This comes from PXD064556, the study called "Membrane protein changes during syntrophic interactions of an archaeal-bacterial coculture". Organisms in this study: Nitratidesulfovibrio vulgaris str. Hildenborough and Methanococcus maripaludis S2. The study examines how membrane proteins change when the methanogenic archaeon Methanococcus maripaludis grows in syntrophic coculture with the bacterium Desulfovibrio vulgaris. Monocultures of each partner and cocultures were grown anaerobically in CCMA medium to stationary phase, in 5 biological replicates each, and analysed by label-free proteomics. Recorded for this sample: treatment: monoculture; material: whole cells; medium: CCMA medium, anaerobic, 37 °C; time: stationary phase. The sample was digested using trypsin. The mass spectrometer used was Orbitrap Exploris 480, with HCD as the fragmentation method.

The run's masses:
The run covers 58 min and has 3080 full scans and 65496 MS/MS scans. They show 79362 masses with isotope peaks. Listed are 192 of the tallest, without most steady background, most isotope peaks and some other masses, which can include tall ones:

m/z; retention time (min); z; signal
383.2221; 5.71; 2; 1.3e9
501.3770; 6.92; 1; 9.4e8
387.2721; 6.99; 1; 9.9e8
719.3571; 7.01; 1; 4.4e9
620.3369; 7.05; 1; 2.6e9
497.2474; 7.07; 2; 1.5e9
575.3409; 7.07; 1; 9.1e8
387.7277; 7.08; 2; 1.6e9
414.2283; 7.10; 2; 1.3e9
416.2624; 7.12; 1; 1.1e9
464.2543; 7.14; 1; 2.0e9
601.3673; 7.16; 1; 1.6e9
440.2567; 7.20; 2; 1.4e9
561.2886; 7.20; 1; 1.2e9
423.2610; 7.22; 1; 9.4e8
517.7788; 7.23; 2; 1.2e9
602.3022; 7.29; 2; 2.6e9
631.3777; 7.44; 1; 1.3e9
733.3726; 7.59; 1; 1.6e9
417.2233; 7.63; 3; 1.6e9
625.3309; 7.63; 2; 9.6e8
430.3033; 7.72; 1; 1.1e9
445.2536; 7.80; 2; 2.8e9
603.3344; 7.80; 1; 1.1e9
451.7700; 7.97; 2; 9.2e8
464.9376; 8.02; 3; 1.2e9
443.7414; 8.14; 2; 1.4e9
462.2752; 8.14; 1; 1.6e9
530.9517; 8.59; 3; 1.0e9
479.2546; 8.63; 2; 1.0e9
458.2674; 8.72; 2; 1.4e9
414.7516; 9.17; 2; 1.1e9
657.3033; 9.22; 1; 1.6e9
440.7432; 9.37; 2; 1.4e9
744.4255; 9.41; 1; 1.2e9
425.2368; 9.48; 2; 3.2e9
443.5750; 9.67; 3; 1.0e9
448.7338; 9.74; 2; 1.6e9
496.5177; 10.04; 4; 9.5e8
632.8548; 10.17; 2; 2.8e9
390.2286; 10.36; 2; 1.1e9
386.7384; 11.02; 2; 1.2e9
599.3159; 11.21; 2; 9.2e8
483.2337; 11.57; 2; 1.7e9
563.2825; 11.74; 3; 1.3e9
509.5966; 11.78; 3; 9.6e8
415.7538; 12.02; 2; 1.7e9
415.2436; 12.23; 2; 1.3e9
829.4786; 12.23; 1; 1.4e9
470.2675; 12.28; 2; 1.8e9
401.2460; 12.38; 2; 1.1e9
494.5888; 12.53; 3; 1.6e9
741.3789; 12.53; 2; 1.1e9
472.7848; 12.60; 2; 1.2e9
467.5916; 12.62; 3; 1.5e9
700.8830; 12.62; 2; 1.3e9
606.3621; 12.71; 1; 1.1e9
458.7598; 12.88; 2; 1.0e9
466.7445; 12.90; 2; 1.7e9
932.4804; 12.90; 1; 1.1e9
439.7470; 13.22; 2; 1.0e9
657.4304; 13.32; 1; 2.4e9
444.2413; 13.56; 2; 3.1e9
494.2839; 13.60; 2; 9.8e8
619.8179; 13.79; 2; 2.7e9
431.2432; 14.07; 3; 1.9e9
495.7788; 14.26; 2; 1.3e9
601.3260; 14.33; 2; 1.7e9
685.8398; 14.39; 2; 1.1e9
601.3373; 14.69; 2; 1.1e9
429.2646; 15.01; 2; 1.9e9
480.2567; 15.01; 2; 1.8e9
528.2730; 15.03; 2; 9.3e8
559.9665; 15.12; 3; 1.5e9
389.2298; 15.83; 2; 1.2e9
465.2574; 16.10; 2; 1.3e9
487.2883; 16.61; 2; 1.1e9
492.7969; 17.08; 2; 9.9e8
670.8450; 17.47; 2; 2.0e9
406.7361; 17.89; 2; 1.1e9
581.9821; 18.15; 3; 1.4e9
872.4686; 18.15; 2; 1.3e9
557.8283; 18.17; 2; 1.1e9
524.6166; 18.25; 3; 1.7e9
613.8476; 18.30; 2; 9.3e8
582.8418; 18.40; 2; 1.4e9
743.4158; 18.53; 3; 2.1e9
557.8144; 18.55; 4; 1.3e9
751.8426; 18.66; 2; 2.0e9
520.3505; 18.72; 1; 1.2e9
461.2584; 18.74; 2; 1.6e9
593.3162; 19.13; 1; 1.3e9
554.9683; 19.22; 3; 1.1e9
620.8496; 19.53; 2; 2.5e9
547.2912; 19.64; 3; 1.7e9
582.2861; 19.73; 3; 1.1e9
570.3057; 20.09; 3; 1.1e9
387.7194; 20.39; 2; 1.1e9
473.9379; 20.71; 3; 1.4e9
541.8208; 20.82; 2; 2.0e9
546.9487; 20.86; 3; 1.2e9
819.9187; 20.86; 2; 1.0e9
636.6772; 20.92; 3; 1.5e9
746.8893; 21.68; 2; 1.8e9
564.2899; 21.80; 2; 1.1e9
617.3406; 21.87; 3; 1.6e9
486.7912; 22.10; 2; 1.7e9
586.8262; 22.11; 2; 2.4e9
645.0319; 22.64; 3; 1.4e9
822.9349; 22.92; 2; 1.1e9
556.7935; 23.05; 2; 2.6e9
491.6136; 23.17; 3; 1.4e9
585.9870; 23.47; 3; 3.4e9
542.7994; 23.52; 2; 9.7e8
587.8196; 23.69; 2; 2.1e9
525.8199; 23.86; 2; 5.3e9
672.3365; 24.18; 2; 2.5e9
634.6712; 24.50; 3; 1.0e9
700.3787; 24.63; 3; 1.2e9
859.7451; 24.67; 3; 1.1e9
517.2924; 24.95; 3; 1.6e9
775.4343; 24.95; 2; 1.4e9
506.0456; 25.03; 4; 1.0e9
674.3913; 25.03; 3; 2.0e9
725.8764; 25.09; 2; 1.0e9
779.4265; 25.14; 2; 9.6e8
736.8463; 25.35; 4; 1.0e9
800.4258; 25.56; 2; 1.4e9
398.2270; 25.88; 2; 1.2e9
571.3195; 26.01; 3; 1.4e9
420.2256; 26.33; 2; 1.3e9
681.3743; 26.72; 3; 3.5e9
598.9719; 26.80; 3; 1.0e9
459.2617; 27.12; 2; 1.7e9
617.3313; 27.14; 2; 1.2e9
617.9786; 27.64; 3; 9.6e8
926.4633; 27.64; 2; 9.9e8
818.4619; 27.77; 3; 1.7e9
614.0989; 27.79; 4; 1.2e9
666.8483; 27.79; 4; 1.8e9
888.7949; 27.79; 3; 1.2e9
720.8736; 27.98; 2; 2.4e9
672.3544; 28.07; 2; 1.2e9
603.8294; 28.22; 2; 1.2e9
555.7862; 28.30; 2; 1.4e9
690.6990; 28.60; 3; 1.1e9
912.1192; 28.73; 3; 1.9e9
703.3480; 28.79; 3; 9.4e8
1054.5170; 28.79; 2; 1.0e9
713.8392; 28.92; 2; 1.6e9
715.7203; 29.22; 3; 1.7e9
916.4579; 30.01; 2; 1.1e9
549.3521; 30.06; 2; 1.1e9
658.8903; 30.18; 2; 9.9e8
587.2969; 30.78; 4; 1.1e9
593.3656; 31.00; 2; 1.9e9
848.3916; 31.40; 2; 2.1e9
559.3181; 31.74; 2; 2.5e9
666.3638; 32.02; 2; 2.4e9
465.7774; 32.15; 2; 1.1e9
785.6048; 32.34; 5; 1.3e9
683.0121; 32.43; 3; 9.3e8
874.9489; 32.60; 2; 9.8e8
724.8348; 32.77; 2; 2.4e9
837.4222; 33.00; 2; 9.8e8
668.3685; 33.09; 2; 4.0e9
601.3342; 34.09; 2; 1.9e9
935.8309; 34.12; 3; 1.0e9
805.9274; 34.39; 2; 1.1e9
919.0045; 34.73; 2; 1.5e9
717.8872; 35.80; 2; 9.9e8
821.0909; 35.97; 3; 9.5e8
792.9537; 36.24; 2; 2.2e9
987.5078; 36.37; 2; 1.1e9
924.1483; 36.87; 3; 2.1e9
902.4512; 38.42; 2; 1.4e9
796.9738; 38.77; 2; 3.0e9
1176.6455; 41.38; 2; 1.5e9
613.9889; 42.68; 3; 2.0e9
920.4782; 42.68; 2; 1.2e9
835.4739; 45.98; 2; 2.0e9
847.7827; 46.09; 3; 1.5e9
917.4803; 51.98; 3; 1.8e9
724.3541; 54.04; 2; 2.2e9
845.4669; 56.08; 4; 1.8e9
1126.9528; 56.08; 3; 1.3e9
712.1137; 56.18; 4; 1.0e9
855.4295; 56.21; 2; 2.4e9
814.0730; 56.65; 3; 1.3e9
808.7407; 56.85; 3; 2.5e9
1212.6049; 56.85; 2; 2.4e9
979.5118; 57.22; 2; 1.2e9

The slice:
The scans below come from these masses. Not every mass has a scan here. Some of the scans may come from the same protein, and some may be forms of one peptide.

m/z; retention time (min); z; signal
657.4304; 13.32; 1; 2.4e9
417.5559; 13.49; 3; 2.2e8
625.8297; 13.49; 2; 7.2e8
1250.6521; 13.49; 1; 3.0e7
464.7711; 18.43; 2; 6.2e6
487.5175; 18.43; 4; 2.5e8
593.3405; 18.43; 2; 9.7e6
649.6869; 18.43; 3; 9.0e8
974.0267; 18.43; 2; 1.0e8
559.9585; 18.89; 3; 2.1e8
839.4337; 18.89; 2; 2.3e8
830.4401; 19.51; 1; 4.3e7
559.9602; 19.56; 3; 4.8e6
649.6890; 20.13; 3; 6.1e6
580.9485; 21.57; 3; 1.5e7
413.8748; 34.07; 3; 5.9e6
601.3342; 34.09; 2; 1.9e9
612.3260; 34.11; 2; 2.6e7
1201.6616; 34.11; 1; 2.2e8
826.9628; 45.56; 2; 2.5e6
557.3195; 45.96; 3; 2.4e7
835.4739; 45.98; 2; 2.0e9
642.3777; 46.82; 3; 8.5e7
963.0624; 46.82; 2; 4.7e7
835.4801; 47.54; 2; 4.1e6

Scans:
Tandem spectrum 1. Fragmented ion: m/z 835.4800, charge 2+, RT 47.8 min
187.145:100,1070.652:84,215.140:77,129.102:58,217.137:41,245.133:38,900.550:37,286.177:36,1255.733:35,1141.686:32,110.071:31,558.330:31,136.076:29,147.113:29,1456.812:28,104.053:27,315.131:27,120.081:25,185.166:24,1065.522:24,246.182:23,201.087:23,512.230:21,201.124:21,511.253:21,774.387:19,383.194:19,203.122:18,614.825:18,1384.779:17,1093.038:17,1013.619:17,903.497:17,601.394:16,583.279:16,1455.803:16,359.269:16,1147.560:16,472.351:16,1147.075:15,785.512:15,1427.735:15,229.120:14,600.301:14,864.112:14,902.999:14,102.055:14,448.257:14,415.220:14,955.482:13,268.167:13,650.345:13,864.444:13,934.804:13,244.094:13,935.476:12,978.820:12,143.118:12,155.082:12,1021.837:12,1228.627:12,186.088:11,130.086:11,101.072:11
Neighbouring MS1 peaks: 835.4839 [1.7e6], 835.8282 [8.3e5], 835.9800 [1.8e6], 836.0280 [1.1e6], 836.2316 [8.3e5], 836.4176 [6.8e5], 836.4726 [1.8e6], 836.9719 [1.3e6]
Suggested sequence: TLAENAGLDAIEILVK [very high]
Source protein: Thermosome subunit (groL, A0A2L1CBG1)
What each peak is: Imm-E (102.055); y1-H2O (129.102); y1-NH3 (130.086); y1 (147.113); internal-NA (186.088); a2 (187.145); internal-AE (201.087); internal-LD-CO (201.124); b2 (215.140); internal-LD (229.120); internal-EN (244.094); y2 (246.182); b3-H2O (268.167); b3 (286.177); internal-AEN (315.131); y3 (359.269); b4 (415.220); y4 (472.351); b5-H2O (511.253); b5-NH3 (512.230); b6-NH3 (583.279); b6 (600.301); y5 (601.394); y7 (785.512); y8 (900.550); y9 (1013.619); y10 (1070.652); y11 (1141.686); y12 (1255.733); y13 (1384.779); y14 (1455.803); y14 iso1 (1456.812)

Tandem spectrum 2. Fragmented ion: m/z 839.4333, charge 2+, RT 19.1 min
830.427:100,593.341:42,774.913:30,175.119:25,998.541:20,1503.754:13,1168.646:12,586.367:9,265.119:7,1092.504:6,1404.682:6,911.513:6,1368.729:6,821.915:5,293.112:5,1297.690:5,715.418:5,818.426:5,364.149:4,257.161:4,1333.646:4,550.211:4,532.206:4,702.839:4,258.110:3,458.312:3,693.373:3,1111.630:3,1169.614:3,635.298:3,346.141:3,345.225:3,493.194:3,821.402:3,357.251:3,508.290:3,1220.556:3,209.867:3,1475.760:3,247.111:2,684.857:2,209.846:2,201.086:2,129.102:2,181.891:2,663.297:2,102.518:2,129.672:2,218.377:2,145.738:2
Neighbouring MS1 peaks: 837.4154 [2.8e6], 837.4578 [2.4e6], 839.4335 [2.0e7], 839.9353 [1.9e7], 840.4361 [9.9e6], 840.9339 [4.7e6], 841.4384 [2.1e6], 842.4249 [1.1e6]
Suggested sequence: EYAEGISGREQLAVR [very high]
Source protein: Thermosome subunit (groL, A0A2L1CBG1)
What each peak is: y1 (175.119); internal-AE (201.086); y2-NH3 (257.161); internal-EQ (258.110); a2 (265.119); b2 (293.112); y3 (345.225); b3-H2O (346.141); b3 (364.149); y4 (458.312); b4 (493.194); y9^2 (508.290); b5-H2O (532.206); b5 (550.211); y5 (586.367); y11^2 (593.341); b6 (663.297); y13-NH3^2 (684.857); y13^2 (693.373); b13^2 (702.839); y6 (715.418); y14^2 (774.913); p-H2O^2 (830.427); y8-NH3 (911.513); y9-NH3 (998.541); b10 (1092.504); y10-NH3 (1111.630); y11-NH3 (1168.646); b11 (1220.556); y12-NH3 (1297.690); b12 (1333.646); y13-NH3 (1368.729); b13 (1404.682); a14 (1475.760); b14 (1503.754)

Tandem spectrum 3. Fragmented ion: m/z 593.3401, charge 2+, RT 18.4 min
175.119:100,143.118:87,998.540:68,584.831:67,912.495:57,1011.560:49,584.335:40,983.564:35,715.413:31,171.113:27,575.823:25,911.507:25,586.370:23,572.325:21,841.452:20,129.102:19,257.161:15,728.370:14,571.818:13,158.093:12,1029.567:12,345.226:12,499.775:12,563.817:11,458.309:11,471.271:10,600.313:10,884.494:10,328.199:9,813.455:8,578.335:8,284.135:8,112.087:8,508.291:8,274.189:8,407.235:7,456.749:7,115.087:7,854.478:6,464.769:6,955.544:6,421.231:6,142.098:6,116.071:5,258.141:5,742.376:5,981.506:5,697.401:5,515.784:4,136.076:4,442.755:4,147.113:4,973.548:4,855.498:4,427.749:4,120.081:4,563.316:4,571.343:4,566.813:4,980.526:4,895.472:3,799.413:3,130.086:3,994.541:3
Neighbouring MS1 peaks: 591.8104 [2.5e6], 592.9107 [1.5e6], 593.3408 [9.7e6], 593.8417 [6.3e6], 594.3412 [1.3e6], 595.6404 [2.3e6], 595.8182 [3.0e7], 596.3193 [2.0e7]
Relative to scan 2, the neutral mass is about 492.19 Da lighter. The peaks in common include scan 2's y1, y3, y4, y5, y6 and y9^2. Shifted by that mass: scan 2's b6 to 171.113 (b2 here), b10 to 600.313 (b6 here), b11 to 728.370 (b7 here), b12 to 841.452 (b8 here), b13 to 912.495 (b9 here).
Suggested sequence: GISGREQLAVR [very high]
Source protein: Thermosome subunit (groL, A0A2L1CBG1)
What each peak is: Imm-R-NH3 (112.087); a2 (143.118); y1-NH3 (158.093); b2 (171.113); y1 (175.119); y2-NH3 (257.161); b3 (258.141); y2 (274.189); y3-NH3 (328.199); y3 (345.226); b8^2 (421.231); y7-NH3^2 (427.749); b9^2 (456.749); y4 (458.309); y8^2 (464.769); b5 (471.271); y9-NH3^2 (499.775); y9^2 (508.291); p-H2O^2 (584.335); p-NH3^2 (584.831); y5 (586.370); b6 (600.313); y6-H2O (697.401); y6 (715.413); b7 (728.370); a8 (813.455); b8 (841.452); y7-NH3 (854.478); a9 (884.494); b9-NH3 (895.472); y8-NH3 (911.507); b9 (912.495); a10 (983.564); b10-NH3 (994.541); y9-NH3 (998.540); b10 (1011.560)

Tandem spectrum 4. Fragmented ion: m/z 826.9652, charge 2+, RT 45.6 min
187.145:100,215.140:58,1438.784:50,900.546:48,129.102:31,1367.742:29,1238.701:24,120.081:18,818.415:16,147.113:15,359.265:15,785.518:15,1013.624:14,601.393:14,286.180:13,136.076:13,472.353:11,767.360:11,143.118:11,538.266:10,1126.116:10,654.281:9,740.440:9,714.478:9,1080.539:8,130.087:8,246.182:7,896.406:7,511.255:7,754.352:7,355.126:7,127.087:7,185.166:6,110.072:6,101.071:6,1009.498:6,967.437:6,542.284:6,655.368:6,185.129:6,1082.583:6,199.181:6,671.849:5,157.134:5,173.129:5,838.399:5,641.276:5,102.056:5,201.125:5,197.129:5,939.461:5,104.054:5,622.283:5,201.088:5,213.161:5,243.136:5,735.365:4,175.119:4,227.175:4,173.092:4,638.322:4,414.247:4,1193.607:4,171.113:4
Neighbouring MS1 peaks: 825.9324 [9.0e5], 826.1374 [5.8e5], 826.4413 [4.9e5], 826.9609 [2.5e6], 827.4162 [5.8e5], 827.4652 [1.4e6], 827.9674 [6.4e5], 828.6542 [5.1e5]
Against scan 1, this peptide measures about 17.03 Da lighter. The peaks in common include that scan's y1, y2, y3, y4, y5, y7, y8 and y9. Moved by the same mass: scan 1's y12 to 1238.701, y13 to 1367.742, y14 to 1438.784.
Suggested sequence: TLAEN[-17.0265]AGLDAIEILVK [moderate]
Source protein: Thermosome subunit (groL, A0A2L1CBG1), if the peptide is right
What each peak is: Imm-E (102.056); y1-H2O (129.102); y1-NH3 (130.087); internal-GL-CO (143.118); y1 (147.113); internal-LA-CO (157.134); internal-GL (171.113); internal-AE-CO (173.092); internal-LA (185.129); internal-LV-CO (185.166); a2 (187.145); b2-H2O (197.129); internal-IL-CO (199.181); internal-AE (201.088); internal-LV (213.161); b2 (215.140); internal-IL (227.175); internal-IE (243.136); y2 (246.182); b3 (286.180); internal-EN[-17.0265]AG (355.126); y3 (359.265); y4 (472.353); y5 (601.393); b7-H2O (622.283); y6 (714.478); b8-H2O (735.365); y7 (785.518); y8 (900.546); y9 (1013.624); y12 (1238.701); y13 (1367.742); y14 (1438.784)

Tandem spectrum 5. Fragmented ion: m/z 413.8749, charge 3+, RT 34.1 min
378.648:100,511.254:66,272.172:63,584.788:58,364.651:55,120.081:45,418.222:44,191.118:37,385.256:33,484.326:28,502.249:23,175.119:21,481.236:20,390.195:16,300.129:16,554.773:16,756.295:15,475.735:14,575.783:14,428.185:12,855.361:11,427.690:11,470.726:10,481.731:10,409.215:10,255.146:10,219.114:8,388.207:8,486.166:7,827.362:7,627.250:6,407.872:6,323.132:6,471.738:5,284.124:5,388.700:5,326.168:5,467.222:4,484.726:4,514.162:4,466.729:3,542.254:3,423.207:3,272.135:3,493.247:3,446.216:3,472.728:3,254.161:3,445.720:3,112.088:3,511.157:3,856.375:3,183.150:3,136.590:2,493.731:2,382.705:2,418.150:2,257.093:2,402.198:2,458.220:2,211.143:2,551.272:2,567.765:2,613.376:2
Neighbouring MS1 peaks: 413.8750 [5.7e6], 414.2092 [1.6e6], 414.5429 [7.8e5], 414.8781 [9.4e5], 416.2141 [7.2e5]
Suggested sequence: AFADALEVIPR with a calcium ion in place of two protons (+37.947 Da); the site is not settled [high]
Source protein: Thermosome subunit (groL, A0A2L1CBG1)
What each peak is: Imm-R-NH3 (112.088); Imm-F (120.081); y2^2 (136.590); y1 (175.119); internal-IP-CO (183.150); a2 (191.118); internal-IP (211.143); b2 (219.114); y2-H2O (254.161); y2-NH3 (255.146); y2 (272.172); y3 (385.256); y10^3 (390.195); p-H2O^3 (407.872); y8-H2O^2 (466.729); y8-NH3^2 (467.222); y8^2 (475.735); y4 (484.326); a5 (486.166); y9-H2O^2 (502.249); y9^2 (511.254); b5 (514.162); y10-H2O^2 (575.783); y10^2 (584.788); b6 (627.250); b7 (756.295); a8 (827.362); b8 (855.361)

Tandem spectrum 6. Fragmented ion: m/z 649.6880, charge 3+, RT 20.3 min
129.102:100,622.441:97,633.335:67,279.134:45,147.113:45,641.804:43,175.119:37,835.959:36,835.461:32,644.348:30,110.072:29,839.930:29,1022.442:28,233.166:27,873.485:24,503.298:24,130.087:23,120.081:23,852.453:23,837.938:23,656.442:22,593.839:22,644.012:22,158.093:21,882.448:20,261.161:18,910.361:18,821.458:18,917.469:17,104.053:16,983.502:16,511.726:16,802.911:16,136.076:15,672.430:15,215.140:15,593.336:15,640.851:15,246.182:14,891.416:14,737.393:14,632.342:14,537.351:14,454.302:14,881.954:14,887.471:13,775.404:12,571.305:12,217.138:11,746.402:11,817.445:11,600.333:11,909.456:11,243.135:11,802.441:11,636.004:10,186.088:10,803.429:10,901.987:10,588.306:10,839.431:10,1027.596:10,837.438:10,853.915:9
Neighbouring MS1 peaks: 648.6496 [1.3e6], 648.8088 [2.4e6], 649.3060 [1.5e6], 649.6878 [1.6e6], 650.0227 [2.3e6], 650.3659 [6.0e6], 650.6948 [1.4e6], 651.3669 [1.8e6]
Against scan 2, the neutral mass is about 269.19 Da heavier. The peaks in common include that scan's y1 and y11^2. Moved by the same mass, divided by the ion's charge: that scan's b3 to 633.335 (b5 here), b13^2 to 837.438 (b15^2 here).
Suggested sequence: LREYAEGISGREQLAVR [high]
Source protein: Thermosome subunit (groL, A0A2L1CBG1)
What each peak is: Imm-Y (136.076); y1-NH3 (158.093); y1 (175.119); y11^2 (593.336); b5 (633.335); p-NH3^3 (644.012); p-NH3^3 iso1 (644.348); b15^2 (837.438); y15^2 (839.431); y16^2 (917.469)

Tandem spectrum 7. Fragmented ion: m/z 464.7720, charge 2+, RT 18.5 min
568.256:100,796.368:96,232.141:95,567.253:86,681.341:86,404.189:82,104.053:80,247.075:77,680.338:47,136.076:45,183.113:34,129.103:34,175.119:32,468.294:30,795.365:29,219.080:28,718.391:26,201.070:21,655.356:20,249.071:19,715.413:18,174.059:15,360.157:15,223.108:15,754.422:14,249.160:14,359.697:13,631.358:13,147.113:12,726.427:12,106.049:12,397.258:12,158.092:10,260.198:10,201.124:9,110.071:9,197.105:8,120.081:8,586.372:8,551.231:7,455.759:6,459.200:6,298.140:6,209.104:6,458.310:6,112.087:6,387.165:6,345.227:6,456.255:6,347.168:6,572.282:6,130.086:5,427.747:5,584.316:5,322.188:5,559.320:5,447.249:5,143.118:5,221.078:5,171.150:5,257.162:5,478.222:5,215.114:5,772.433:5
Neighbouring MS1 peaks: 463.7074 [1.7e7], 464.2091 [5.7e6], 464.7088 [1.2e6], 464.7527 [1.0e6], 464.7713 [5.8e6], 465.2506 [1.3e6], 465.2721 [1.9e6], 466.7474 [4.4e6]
Compared with scan 3, this peptide measures about 257.14 Da lighter. The two peak together, so the shorter may have broken off the longer in the ion source. Shared peaks include scan 3's y1, y3, y4, y5 and y6. Shifted by that mass: scan 3's b8 to 584.316 (b5 here), b9 to 655.356 (b6 here), b10 to 754.422 (b7 here).
Suggested sequence: GREQLAVR [high]
Source protein: Thermosome subunit (groL, A0A2L1CBG1)
What each peak is: Imm-R-NH3 (112.087); y1-NH3 (158.092); y1 (175.119); b2-NH3 (197.105); y2-NH3 (257.162); y3 (345.227); y7-NH3^2 (427.747); p-NH3^2 (456.255); y4 (458.310); b5 (584.316); y5 (586.372); b6 (655.356); y6 (715.413); a7 (726.427); b7 (754.422)

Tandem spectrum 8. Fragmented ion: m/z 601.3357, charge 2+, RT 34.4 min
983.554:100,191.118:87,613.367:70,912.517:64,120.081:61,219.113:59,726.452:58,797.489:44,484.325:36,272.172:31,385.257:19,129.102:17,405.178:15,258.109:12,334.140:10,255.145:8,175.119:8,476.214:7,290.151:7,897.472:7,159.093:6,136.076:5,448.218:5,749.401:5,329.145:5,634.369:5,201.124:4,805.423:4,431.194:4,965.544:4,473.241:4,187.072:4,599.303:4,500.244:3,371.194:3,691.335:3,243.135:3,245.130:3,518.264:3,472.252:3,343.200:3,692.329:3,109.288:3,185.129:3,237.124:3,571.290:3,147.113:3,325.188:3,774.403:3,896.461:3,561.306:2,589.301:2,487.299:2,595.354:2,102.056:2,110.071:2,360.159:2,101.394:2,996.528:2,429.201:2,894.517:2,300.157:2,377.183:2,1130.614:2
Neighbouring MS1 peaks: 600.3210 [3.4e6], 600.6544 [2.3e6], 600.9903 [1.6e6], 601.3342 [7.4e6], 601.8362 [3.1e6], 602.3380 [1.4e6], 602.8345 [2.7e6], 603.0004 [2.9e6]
Compared with scan 5, the neutral mass is about 37.95 Da lighter. Recurring here: scan 5's b2, y1, y2, y3 and y4. Moved by the same mass: scan 5's b5 to 476.214, b6 to 589.301.
Suggested sequence: AFADALEVIPR [very high]
Source protein: Thermosome subunit (groL, A0A2L1CBG1)
What each peak is: Imm-E (102.056); Imm-F (120.081); y1 (175.119); internal-AL (185.129); internal-AD (187.072); a2 (191.118); b2 (219.113); internal-LE (243.135); y2-NH3 (255.145); internal-ADA (258.109); y2 (272.172); b3 (290.151); internal-DAL (300.157); internal-FAD (334.140); internal-ADAL (371.194); a4 (377.183); y3 (385.257); b4 (405.178); internal-DALE (429.201); a5 (448.218); b5 (476.214); y4 (484.325); a6 (561.306); b6-H2O (571.290); b6 (589.301); y5-H2O (595.354); y5 (613.367); y6 (726.452); y7 (797.489); y8 (912.517); y9-H2O (965.544); y9 (983.554); y10 (1130.614)

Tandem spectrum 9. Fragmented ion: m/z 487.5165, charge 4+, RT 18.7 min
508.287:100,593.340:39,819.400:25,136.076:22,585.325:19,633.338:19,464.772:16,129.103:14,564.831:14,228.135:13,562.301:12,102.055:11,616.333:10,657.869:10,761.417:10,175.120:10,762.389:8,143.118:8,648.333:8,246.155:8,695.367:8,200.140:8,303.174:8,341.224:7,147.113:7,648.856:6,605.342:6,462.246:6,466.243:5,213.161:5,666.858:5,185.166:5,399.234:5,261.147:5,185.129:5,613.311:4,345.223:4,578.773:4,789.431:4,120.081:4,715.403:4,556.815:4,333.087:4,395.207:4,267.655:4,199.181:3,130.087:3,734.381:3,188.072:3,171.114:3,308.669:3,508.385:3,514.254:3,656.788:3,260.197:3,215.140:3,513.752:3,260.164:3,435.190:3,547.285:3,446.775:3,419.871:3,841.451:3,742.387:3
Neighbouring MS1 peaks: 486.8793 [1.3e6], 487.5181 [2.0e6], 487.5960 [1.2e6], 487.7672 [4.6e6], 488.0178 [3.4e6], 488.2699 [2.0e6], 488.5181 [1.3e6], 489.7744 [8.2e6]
Same neutral mass as scan 6, in a different charge state, but 2 min earlier. The peaks in common include scan 6's b5, y1 and y11^2.
Suggested sequence: LREYAEGISGREQLAVR [very high]
Source protein: Thermosome subunit (groL, A0A2L1CBG1)
What each peak is: Imm-E (102.055); Imm-Y (136.076); internal-GI-CO (143.118); internal-GI (171.114); y1 (175.120); internal-LA (185.129); y3 (345.223); b3 (399.234); y8^2 (464.772); y9^2 (508.287); b4 (562.301); y10^2 (564.831); y11^2 (593.340); a5 (605.342); b5 (633.338); y12-H2O^2 (648.856); y12^2 (657.869); y6 (715.403); a6 (734.381); b6 (762.389); b7 (819.400)

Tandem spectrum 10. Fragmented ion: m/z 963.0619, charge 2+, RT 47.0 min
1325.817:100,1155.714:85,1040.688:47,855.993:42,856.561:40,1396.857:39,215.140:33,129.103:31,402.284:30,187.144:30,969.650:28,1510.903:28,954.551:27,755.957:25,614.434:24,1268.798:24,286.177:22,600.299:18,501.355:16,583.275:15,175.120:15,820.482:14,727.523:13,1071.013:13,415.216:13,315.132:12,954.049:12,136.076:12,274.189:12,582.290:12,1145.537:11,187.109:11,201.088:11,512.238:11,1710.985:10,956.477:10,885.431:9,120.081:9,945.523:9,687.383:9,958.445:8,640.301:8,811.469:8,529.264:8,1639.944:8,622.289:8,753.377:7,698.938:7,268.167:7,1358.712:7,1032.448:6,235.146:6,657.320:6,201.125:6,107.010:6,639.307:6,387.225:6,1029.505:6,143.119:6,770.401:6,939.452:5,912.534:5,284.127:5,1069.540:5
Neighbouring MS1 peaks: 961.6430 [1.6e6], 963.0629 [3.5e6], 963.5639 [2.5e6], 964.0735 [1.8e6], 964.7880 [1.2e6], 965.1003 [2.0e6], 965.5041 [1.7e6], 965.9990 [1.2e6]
Against scan 1, this peptide measures about 255.16 Da heavier. The peaks in common include that scan's b2, b3, b4 and b6. Moved by the same mass: scan 1's y1 to 402.284 (y3 here), y2 to 501.355 (y4 here), y3 to 614.434 (y5 here), y4 to 727.523 (y6 here), y5 to 856.561 (y7 here).
Suggested sequence: TLAENAGLDAIEILVKVR [very high]
Source protein: Thermosome subunit (groL, A0A2L1CBG1)
What each peak is: y1 (175.120); a2 (187.144); internal-AE (201.088); b2 (215.140); b3-H2O (268.167); y2 (274.189); b3 (286.177); internal-AEN (315.132); a4 (387.225); y3 (402.284); b4 (415.216); y4 (501.355); b5-NH3 (512.238); b5 (529.264); b6-H2O (582.290); b6-NH3 (583.275); b6 (600.299); y5 (614.434); b7-H2O (639.307); b7-NH3 (640.301); b7 (657.320); y13^2 (698.938); y6 (727.523); b8-NH3 (753.377); y14^2 (755.957); b8 (770.401); y15-H2O^2 (811.469); y15^2 (820.482); y16^2 (855.993); y7 (856.561); b9 (885.431); y17^2 (912.534); b10-NH3 (939.452); p-H2O^2 (954.049); p-NH3^2 (954.551); b10 (956.477); y8 (969.650); y9 (1040.688); b11 (1069.540); y10 (1155.714); y11 (1268.798); y12 (1325.817); y13 (1396.857); y14 (1510.903); y15 (1639.944); y16 (1710.985)

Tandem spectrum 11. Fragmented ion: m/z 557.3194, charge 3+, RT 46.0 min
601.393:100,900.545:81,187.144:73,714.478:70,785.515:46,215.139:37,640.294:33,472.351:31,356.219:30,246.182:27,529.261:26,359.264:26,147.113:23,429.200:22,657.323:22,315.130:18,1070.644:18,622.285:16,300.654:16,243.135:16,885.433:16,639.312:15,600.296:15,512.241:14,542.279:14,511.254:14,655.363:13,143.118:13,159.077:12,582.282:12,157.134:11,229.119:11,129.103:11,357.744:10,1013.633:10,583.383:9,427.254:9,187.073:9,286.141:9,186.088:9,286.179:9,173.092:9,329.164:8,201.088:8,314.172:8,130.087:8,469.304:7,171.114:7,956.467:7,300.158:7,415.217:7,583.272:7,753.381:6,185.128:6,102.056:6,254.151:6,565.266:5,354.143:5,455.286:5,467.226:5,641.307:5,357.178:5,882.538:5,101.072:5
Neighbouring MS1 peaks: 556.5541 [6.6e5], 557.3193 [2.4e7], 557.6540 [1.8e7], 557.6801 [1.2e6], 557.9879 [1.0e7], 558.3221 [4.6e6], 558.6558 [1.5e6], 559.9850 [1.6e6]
The same neutral mass as scan 1, at another charge, but 2 min earlier. Recurring here: scan 1's y2, y3, y4, y5, y7, y8, y9 and y10.
Suggested sequence: TLAENAGLDAIEILVK [very high]
Source protein: Thermosome subunit (groL, A0A2L1CBG1)
What each peak is: Imm-E (102.056); y1-H2O (129.103); y1-NH3 (130.087); internal-GL-CO (143.118); y1 (147.113); internal-LA-CO (157.134); internal-DA-CO (159.077); internal-GL (171.114); internal-AE-CO (173.092); internal-LA (185.128); internal-NA (186.088); internal-DA (187.073); a2 (187.144); internal-AE (201.088); b2 (215.139); internal-LD (229.119); internal-IE (243.135); y2 (246.182); internal-GLD (286.141); b3 (286.179); internal-LDA (300.158); internal-LAE (314.172); internal-AEN (315.130); internal-IEI (356.219); internal-AGLD (357.178); y6^2 (357.744); y3 (359.264); b4 (415.217); internal-AIEI (427.254); internal-DAIE (429.200); internal-EILV (455.286); internal-IEIL (469.304); y4 (472.351); b5-H2O (511.254); b5-NH3 (512.241); b5 (529.261); b6-H2O (582.282); b6-NH3 (583.272); y5-H2O (583.383); b6 (600.296); y5 (601.393); b7-H2O (639.312); b7-NH3 (640.294); b7 (657.323); y6 (714.478); b8-NH3 (753.381); y7 (785.515); y8-H2O (882.538); b9 (885.433); y8 (900.545); b10 (956.467); y9 (1013.633); y10 (1070.644)

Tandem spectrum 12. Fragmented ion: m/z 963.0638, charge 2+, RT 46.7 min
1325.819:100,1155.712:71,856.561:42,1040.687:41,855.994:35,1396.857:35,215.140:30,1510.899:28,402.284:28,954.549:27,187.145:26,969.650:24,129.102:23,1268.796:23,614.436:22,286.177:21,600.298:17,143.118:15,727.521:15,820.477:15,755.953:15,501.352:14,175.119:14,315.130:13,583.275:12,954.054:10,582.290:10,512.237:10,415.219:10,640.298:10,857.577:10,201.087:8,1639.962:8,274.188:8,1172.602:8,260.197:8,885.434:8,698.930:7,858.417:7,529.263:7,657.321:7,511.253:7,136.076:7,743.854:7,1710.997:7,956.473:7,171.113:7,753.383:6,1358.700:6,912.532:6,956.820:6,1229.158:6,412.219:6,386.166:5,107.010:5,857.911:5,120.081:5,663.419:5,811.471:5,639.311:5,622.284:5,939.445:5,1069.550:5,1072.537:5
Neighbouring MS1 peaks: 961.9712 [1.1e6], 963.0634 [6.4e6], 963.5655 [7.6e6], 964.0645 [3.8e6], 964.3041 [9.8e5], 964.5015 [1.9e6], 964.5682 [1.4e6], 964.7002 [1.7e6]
The same precursor as scan 10 and at about the same time. Recurring here: scan 10's y13, y13^2, y14, y14^2, y15^2, y16, y16^2 and y17^2.
Suggested sequence: TLAENAGLDAIEILVKVR [very high]
Source protein: Thermosome subunit (groL, A0A2L1CBG1)
What each peak is: internal-GL-CO (143.118); internal-GL (171.113); y1 (175.119); a2 (187.145); internal-AE (201.087); b2 (215.140); y2 (274.188); b3 (286.177); internal-AEN (315.130); internal-AENA (386.166); y3 (402.284); b4 (415.219); y4 (501.352); b5-H2O (511.253); b5-NH3 (512.237); b5 (529.263); b6-H2O (582.290); b6-NH3 (583.275); b6 (600.298); y5 (614.436); b7-H2O (639.311); b7-NH3 (640.298); b7 (657.321); y12^2 (663.419); y13^2 (698.930); y6 (727.521); b8-NH3 (753.383); y14^2 (755.953); y15-H2O^2 (811.471); y15^2 (820.477); y16^2 (855.994); y7 (856.561); b9 (885.434); y17^2 (912.532); b10-NH3 (939.445); p-H2O^2 (954.054); p-NH3^2 (954.549); b10 (956.473); y8 (969.650); y9 (1040.687); b11 (1069.550); y10 (1155.712); y11 (1268.796); y12 (1325.819); y13 (1396.857); y14 (1510.899); y16 (1710.997)

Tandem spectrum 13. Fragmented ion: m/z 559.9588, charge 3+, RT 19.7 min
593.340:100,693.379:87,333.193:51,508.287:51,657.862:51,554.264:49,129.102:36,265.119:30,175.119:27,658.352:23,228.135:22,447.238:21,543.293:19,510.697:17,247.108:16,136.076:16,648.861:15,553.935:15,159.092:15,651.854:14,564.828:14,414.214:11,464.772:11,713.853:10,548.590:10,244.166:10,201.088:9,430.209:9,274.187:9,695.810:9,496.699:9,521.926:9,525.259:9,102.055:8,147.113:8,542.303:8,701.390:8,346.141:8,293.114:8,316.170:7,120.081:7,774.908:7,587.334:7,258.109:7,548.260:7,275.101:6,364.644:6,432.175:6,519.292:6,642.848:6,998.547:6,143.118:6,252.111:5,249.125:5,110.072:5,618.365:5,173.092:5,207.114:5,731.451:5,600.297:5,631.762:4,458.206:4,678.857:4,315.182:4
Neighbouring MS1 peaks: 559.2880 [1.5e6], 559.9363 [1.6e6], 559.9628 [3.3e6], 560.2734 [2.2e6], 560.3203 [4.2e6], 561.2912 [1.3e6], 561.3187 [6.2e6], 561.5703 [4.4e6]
Same neutral mass as scan 2, at another charge. The peaks in common include that scan's b2, y1, y9^2, y11^2, y13^2 and y14^2.
Suggested sequence: EYAEGISGREQLAVR [very high]
Source protein: Thermosome subunit (groL, A0A2L1CBG1)
What each peak is: a1 (102.055); Imm-Y (136.076); internal-AE-CO (173.092); y1 (175.119); internal-AE (201.088); internal-EQ (258.109); a2 (265.119); y2 (274.187); b2-H2O (275.101); b2 (293.114); b3-H2O (346.141); y8^2 (464.772); y9^2 (508.287); y10^2 (564.828); y11^2 (593.340); y12-H2O^2 (648.861); y12^2 (657.862); y13^2 (693.379); y14^2 (774.908); y9-NH3 (998.547)

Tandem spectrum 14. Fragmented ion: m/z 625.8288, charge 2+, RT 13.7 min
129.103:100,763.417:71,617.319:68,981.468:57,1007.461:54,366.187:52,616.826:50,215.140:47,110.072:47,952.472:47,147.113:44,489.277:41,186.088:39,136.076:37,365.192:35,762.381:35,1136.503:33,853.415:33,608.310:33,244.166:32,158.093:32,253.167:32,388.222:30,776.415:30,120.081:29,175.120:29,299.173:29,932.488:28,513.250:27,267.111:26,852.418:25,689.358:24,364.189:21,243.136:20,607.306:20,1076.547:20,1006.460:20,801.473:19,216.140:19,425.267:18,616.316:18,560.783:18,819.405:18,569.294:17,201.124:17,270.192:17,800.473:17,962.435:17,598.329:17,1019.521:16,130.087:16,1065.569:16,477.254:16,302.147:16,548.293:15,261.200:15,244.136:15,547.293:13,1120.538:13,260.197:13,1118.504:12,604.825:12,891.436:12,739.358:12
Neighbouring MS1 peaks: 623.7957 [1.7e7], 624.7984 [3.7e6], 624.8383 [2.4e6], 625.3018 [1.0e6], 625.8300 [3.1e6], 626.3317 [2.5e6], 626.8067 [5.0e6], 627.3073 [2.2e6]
Against scan 9, the neutral mass is about 696.39 Da lighter. Shared peaks include that scan's b6, b7 and y1.
Suggested sequence: LREYAEGISGR [very high]
Source protein: Thermosome subunit (groL, A0A2L1CBG1)
What each peak is: Imm-Y (136.076); y1-NH3 (158.093); y1 (175.120); b2-NH3 (253.167); b2 (270.192); y3-NH3 (302.147); y5 (489.277); y10-NH3^2 (560.783); y10^2 (569.294); b5-NH3 (616.316); p-H2O^2 (616.826); p-NH3^2 (617.319); y7 (689.358); b6 (762.381); b7 (819.405); y8 (852.418); b8 (932.488); y9 (981.468); b9 (1019.521); b10 (1076.547); y10-NH3 (1120.538)

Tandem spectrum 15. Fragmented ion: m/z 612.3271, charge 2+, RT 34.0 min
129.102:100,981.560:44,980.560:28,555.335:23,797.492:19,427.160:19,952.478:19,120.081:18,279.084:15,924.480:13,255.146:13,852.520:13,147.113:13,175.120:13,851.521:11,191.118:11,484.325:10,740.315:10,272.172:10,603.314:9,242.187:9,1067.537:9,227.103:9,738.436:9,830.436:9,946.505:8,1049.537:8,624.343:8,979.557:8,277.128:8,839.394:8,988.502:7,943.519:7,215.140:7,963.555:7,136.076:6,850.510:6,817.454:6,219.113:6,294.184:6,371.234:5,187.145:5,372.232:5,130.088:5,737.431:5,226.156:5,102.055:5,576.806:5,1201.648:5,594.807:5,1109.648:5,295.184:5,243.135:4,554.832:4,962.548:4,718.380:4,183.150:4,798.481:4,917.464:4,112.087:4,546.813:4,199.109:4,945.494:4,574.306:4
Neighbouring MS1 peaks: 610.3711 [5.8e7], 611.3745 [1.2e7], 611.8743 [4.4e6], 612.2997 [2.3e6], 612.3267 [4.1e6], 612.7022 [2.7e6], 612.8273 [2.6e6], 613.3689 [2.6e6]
Against scan 8, this peptide measures about 21.98 Da heavier. Recurring here: scan 8's b2, y1, y2, y4 and y7. Moved by the same mass: that scan's b4 to 427.160.
Suggested sequence: AFADALEVIPR, carrying a sodium ion in place of a proton (+21.982 Da) at an undetermined site [high]
Source protein: Thermosome subunit (groL, A0A2L1CBG1)
What each peak is: Imm-E (102.055); Imm-R-NH3 (112.087); Imm-F (120.081); y1 (175.120); a2 (191.118); b2 (219.113); y2-NH3 (255.146); y2 (272.172); b4 (427.160); y4 (484.325); y10^2 (576.806); p-H2O^2 (603.314); y7 (797.492); b8 (839.394); y8-NH3 (917.464); a9 (924.480); b9 (952.478); y9-NH3 (988.502); b10 (1049.537)

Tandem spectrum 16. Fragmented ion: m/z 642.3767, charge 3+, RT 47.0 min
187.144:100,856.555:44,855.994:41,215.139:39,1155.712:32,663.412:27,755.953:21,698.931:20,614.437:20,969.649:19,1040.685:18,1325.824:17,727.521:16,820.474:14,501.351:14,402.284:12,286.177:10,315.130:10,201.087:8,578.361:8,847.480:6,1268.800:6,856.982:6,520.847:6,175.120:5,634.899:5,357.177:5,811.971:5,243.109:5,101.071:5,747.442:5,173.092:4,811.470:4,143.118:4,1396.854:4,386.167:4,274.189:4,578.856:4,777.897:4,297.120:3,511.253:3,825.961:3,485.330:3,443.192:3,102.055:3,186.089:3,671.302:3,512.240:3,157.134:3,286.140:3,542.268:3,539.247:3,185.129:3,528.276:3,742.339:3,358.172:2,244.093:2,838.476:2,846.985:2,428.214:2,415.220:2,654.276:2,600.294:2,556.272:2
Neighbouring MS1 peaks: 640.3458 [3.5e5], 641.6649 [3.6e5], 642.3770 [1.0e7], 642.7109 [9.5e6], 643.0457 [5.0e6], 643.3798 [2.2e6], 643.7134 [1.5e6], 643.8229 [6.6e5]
Same neutral mass as scan 10, in a different charge state and at about the same time. Shared peaks include that scan's y10, y11, y12, y13, y13^2, y14^2, y15^2 and y16^2.
Suggested sequence: TLAENAGLDAIEILVKVR [very high]
Source protein: Thermosome subunit (groL, A0A2L1CBG1)
What each peak is: Imm-E (102.055); internal-LA-CO (157.134); internal-AE-CO (173.092); y1 (175.120); internal-LA (185.129); internal-NA (186.089); a2 (187.144); internal-AE (201.087); b2 (215.139); internal-NAG (243.109); internal-EN (244.093); y2 (274.189); internal-GLD (286.140); b3 (286.177); internal-AEN-H2O (297.120); internal-AEN (315.130); internal-AGLD (357.177); internal-AENA (386.167); y3 (402.284); b4 (415.220); internal-LAEN (428.214); y8^2 (485.330); y4 (501.351); b5-H2O (511.253); b5-NH3 (512.240); y9^2 (520.847); y10^2 (578.361); y5 (614.437); y11^2 (634.899); y12^2 (663.412); y13^2 (698.931); y6 (727.521); y14-NH3^2 (747.442); y14^2 (755.953); y15-H2O^2 (811.470); y15-H2O^2 iso1 (811.971); y15^2 (820.474); y16-H2O^2 (846.985); y16-NH3^2 (847.480); y16^2 (855.994); y8 (969.649); y9 (1040.685); y10 (1155.712); y11 (1268.800); y12 (1325.824); y13 (1396.854)

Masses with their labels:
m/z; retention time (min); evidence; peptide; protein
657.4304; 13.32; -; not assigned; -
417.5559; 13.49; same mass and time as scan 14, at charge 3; LREYAEGISGR; groL
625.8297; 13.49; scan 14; LREYAEGISGR; groL
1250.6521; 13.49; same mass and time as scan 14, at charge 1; LREYAEGISGR; groL
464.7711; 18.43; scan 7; GREQLAVR; groL
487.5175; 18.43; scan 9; LREYAEGISGREQLAVR; groL
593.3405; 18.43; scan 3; GISGREQLAVR; groL
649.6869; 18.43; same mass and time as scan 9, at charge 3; LREYAEGISGREQLAVR; groL
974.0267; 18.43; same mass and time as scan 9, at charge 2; LREYAEGISGREQLAVR; groL
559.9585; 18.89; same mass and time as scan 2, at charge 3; EYAEGISGREQLAVR; groL
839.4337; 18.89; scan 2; EYAEGISGREQLAVR; groL
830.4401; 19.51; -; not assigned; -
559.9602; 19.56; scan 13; EYAEGISGREQLAVR; groL
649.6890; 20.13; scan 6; LREYAEGISGREQLAVR; groL
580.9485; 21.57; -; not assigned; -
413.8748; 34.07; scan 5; AFADALEVIPR with a calcium ion in place of two protons (+37.947 Da) (unlocalised); groL
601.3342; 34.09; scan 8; AFADALEVIPR; groL
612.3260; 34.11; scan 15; AFADALEVIPR with a sodium ion in place of a proton (+21.982 Da) (unlocalised); groL
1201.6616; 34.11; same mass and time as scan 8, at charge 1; AFADALEVIPR; groL
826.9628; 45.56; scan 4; TLAEN[-17.0265]AGLDAIEILVK (uncertain); groL, if the peptide is right
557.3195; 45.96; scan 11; TLAENAGLDAIEILVK; groL
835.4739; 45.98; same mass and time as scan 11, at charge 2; TLAENAGLDAIEILVK; groL
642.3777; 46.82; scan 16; TLAENAGLDAIEILVKVR; groL
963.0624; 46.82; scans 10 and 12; TLAENAGLDAIEILVKVR; groL
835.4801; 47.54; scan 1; TLAENAGLDAIEILVK; groL

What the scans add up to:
- Scans 1, 2, 3, 5, 6, 7, 8, 9, 10, 11, 12, 13, 14, 15 and 16: 8 peptides of Thermosome subunit (groL, A0A2L1CBG1). These scans cover residues 415-460 of its 543 residues. Scan 4 may belong here too.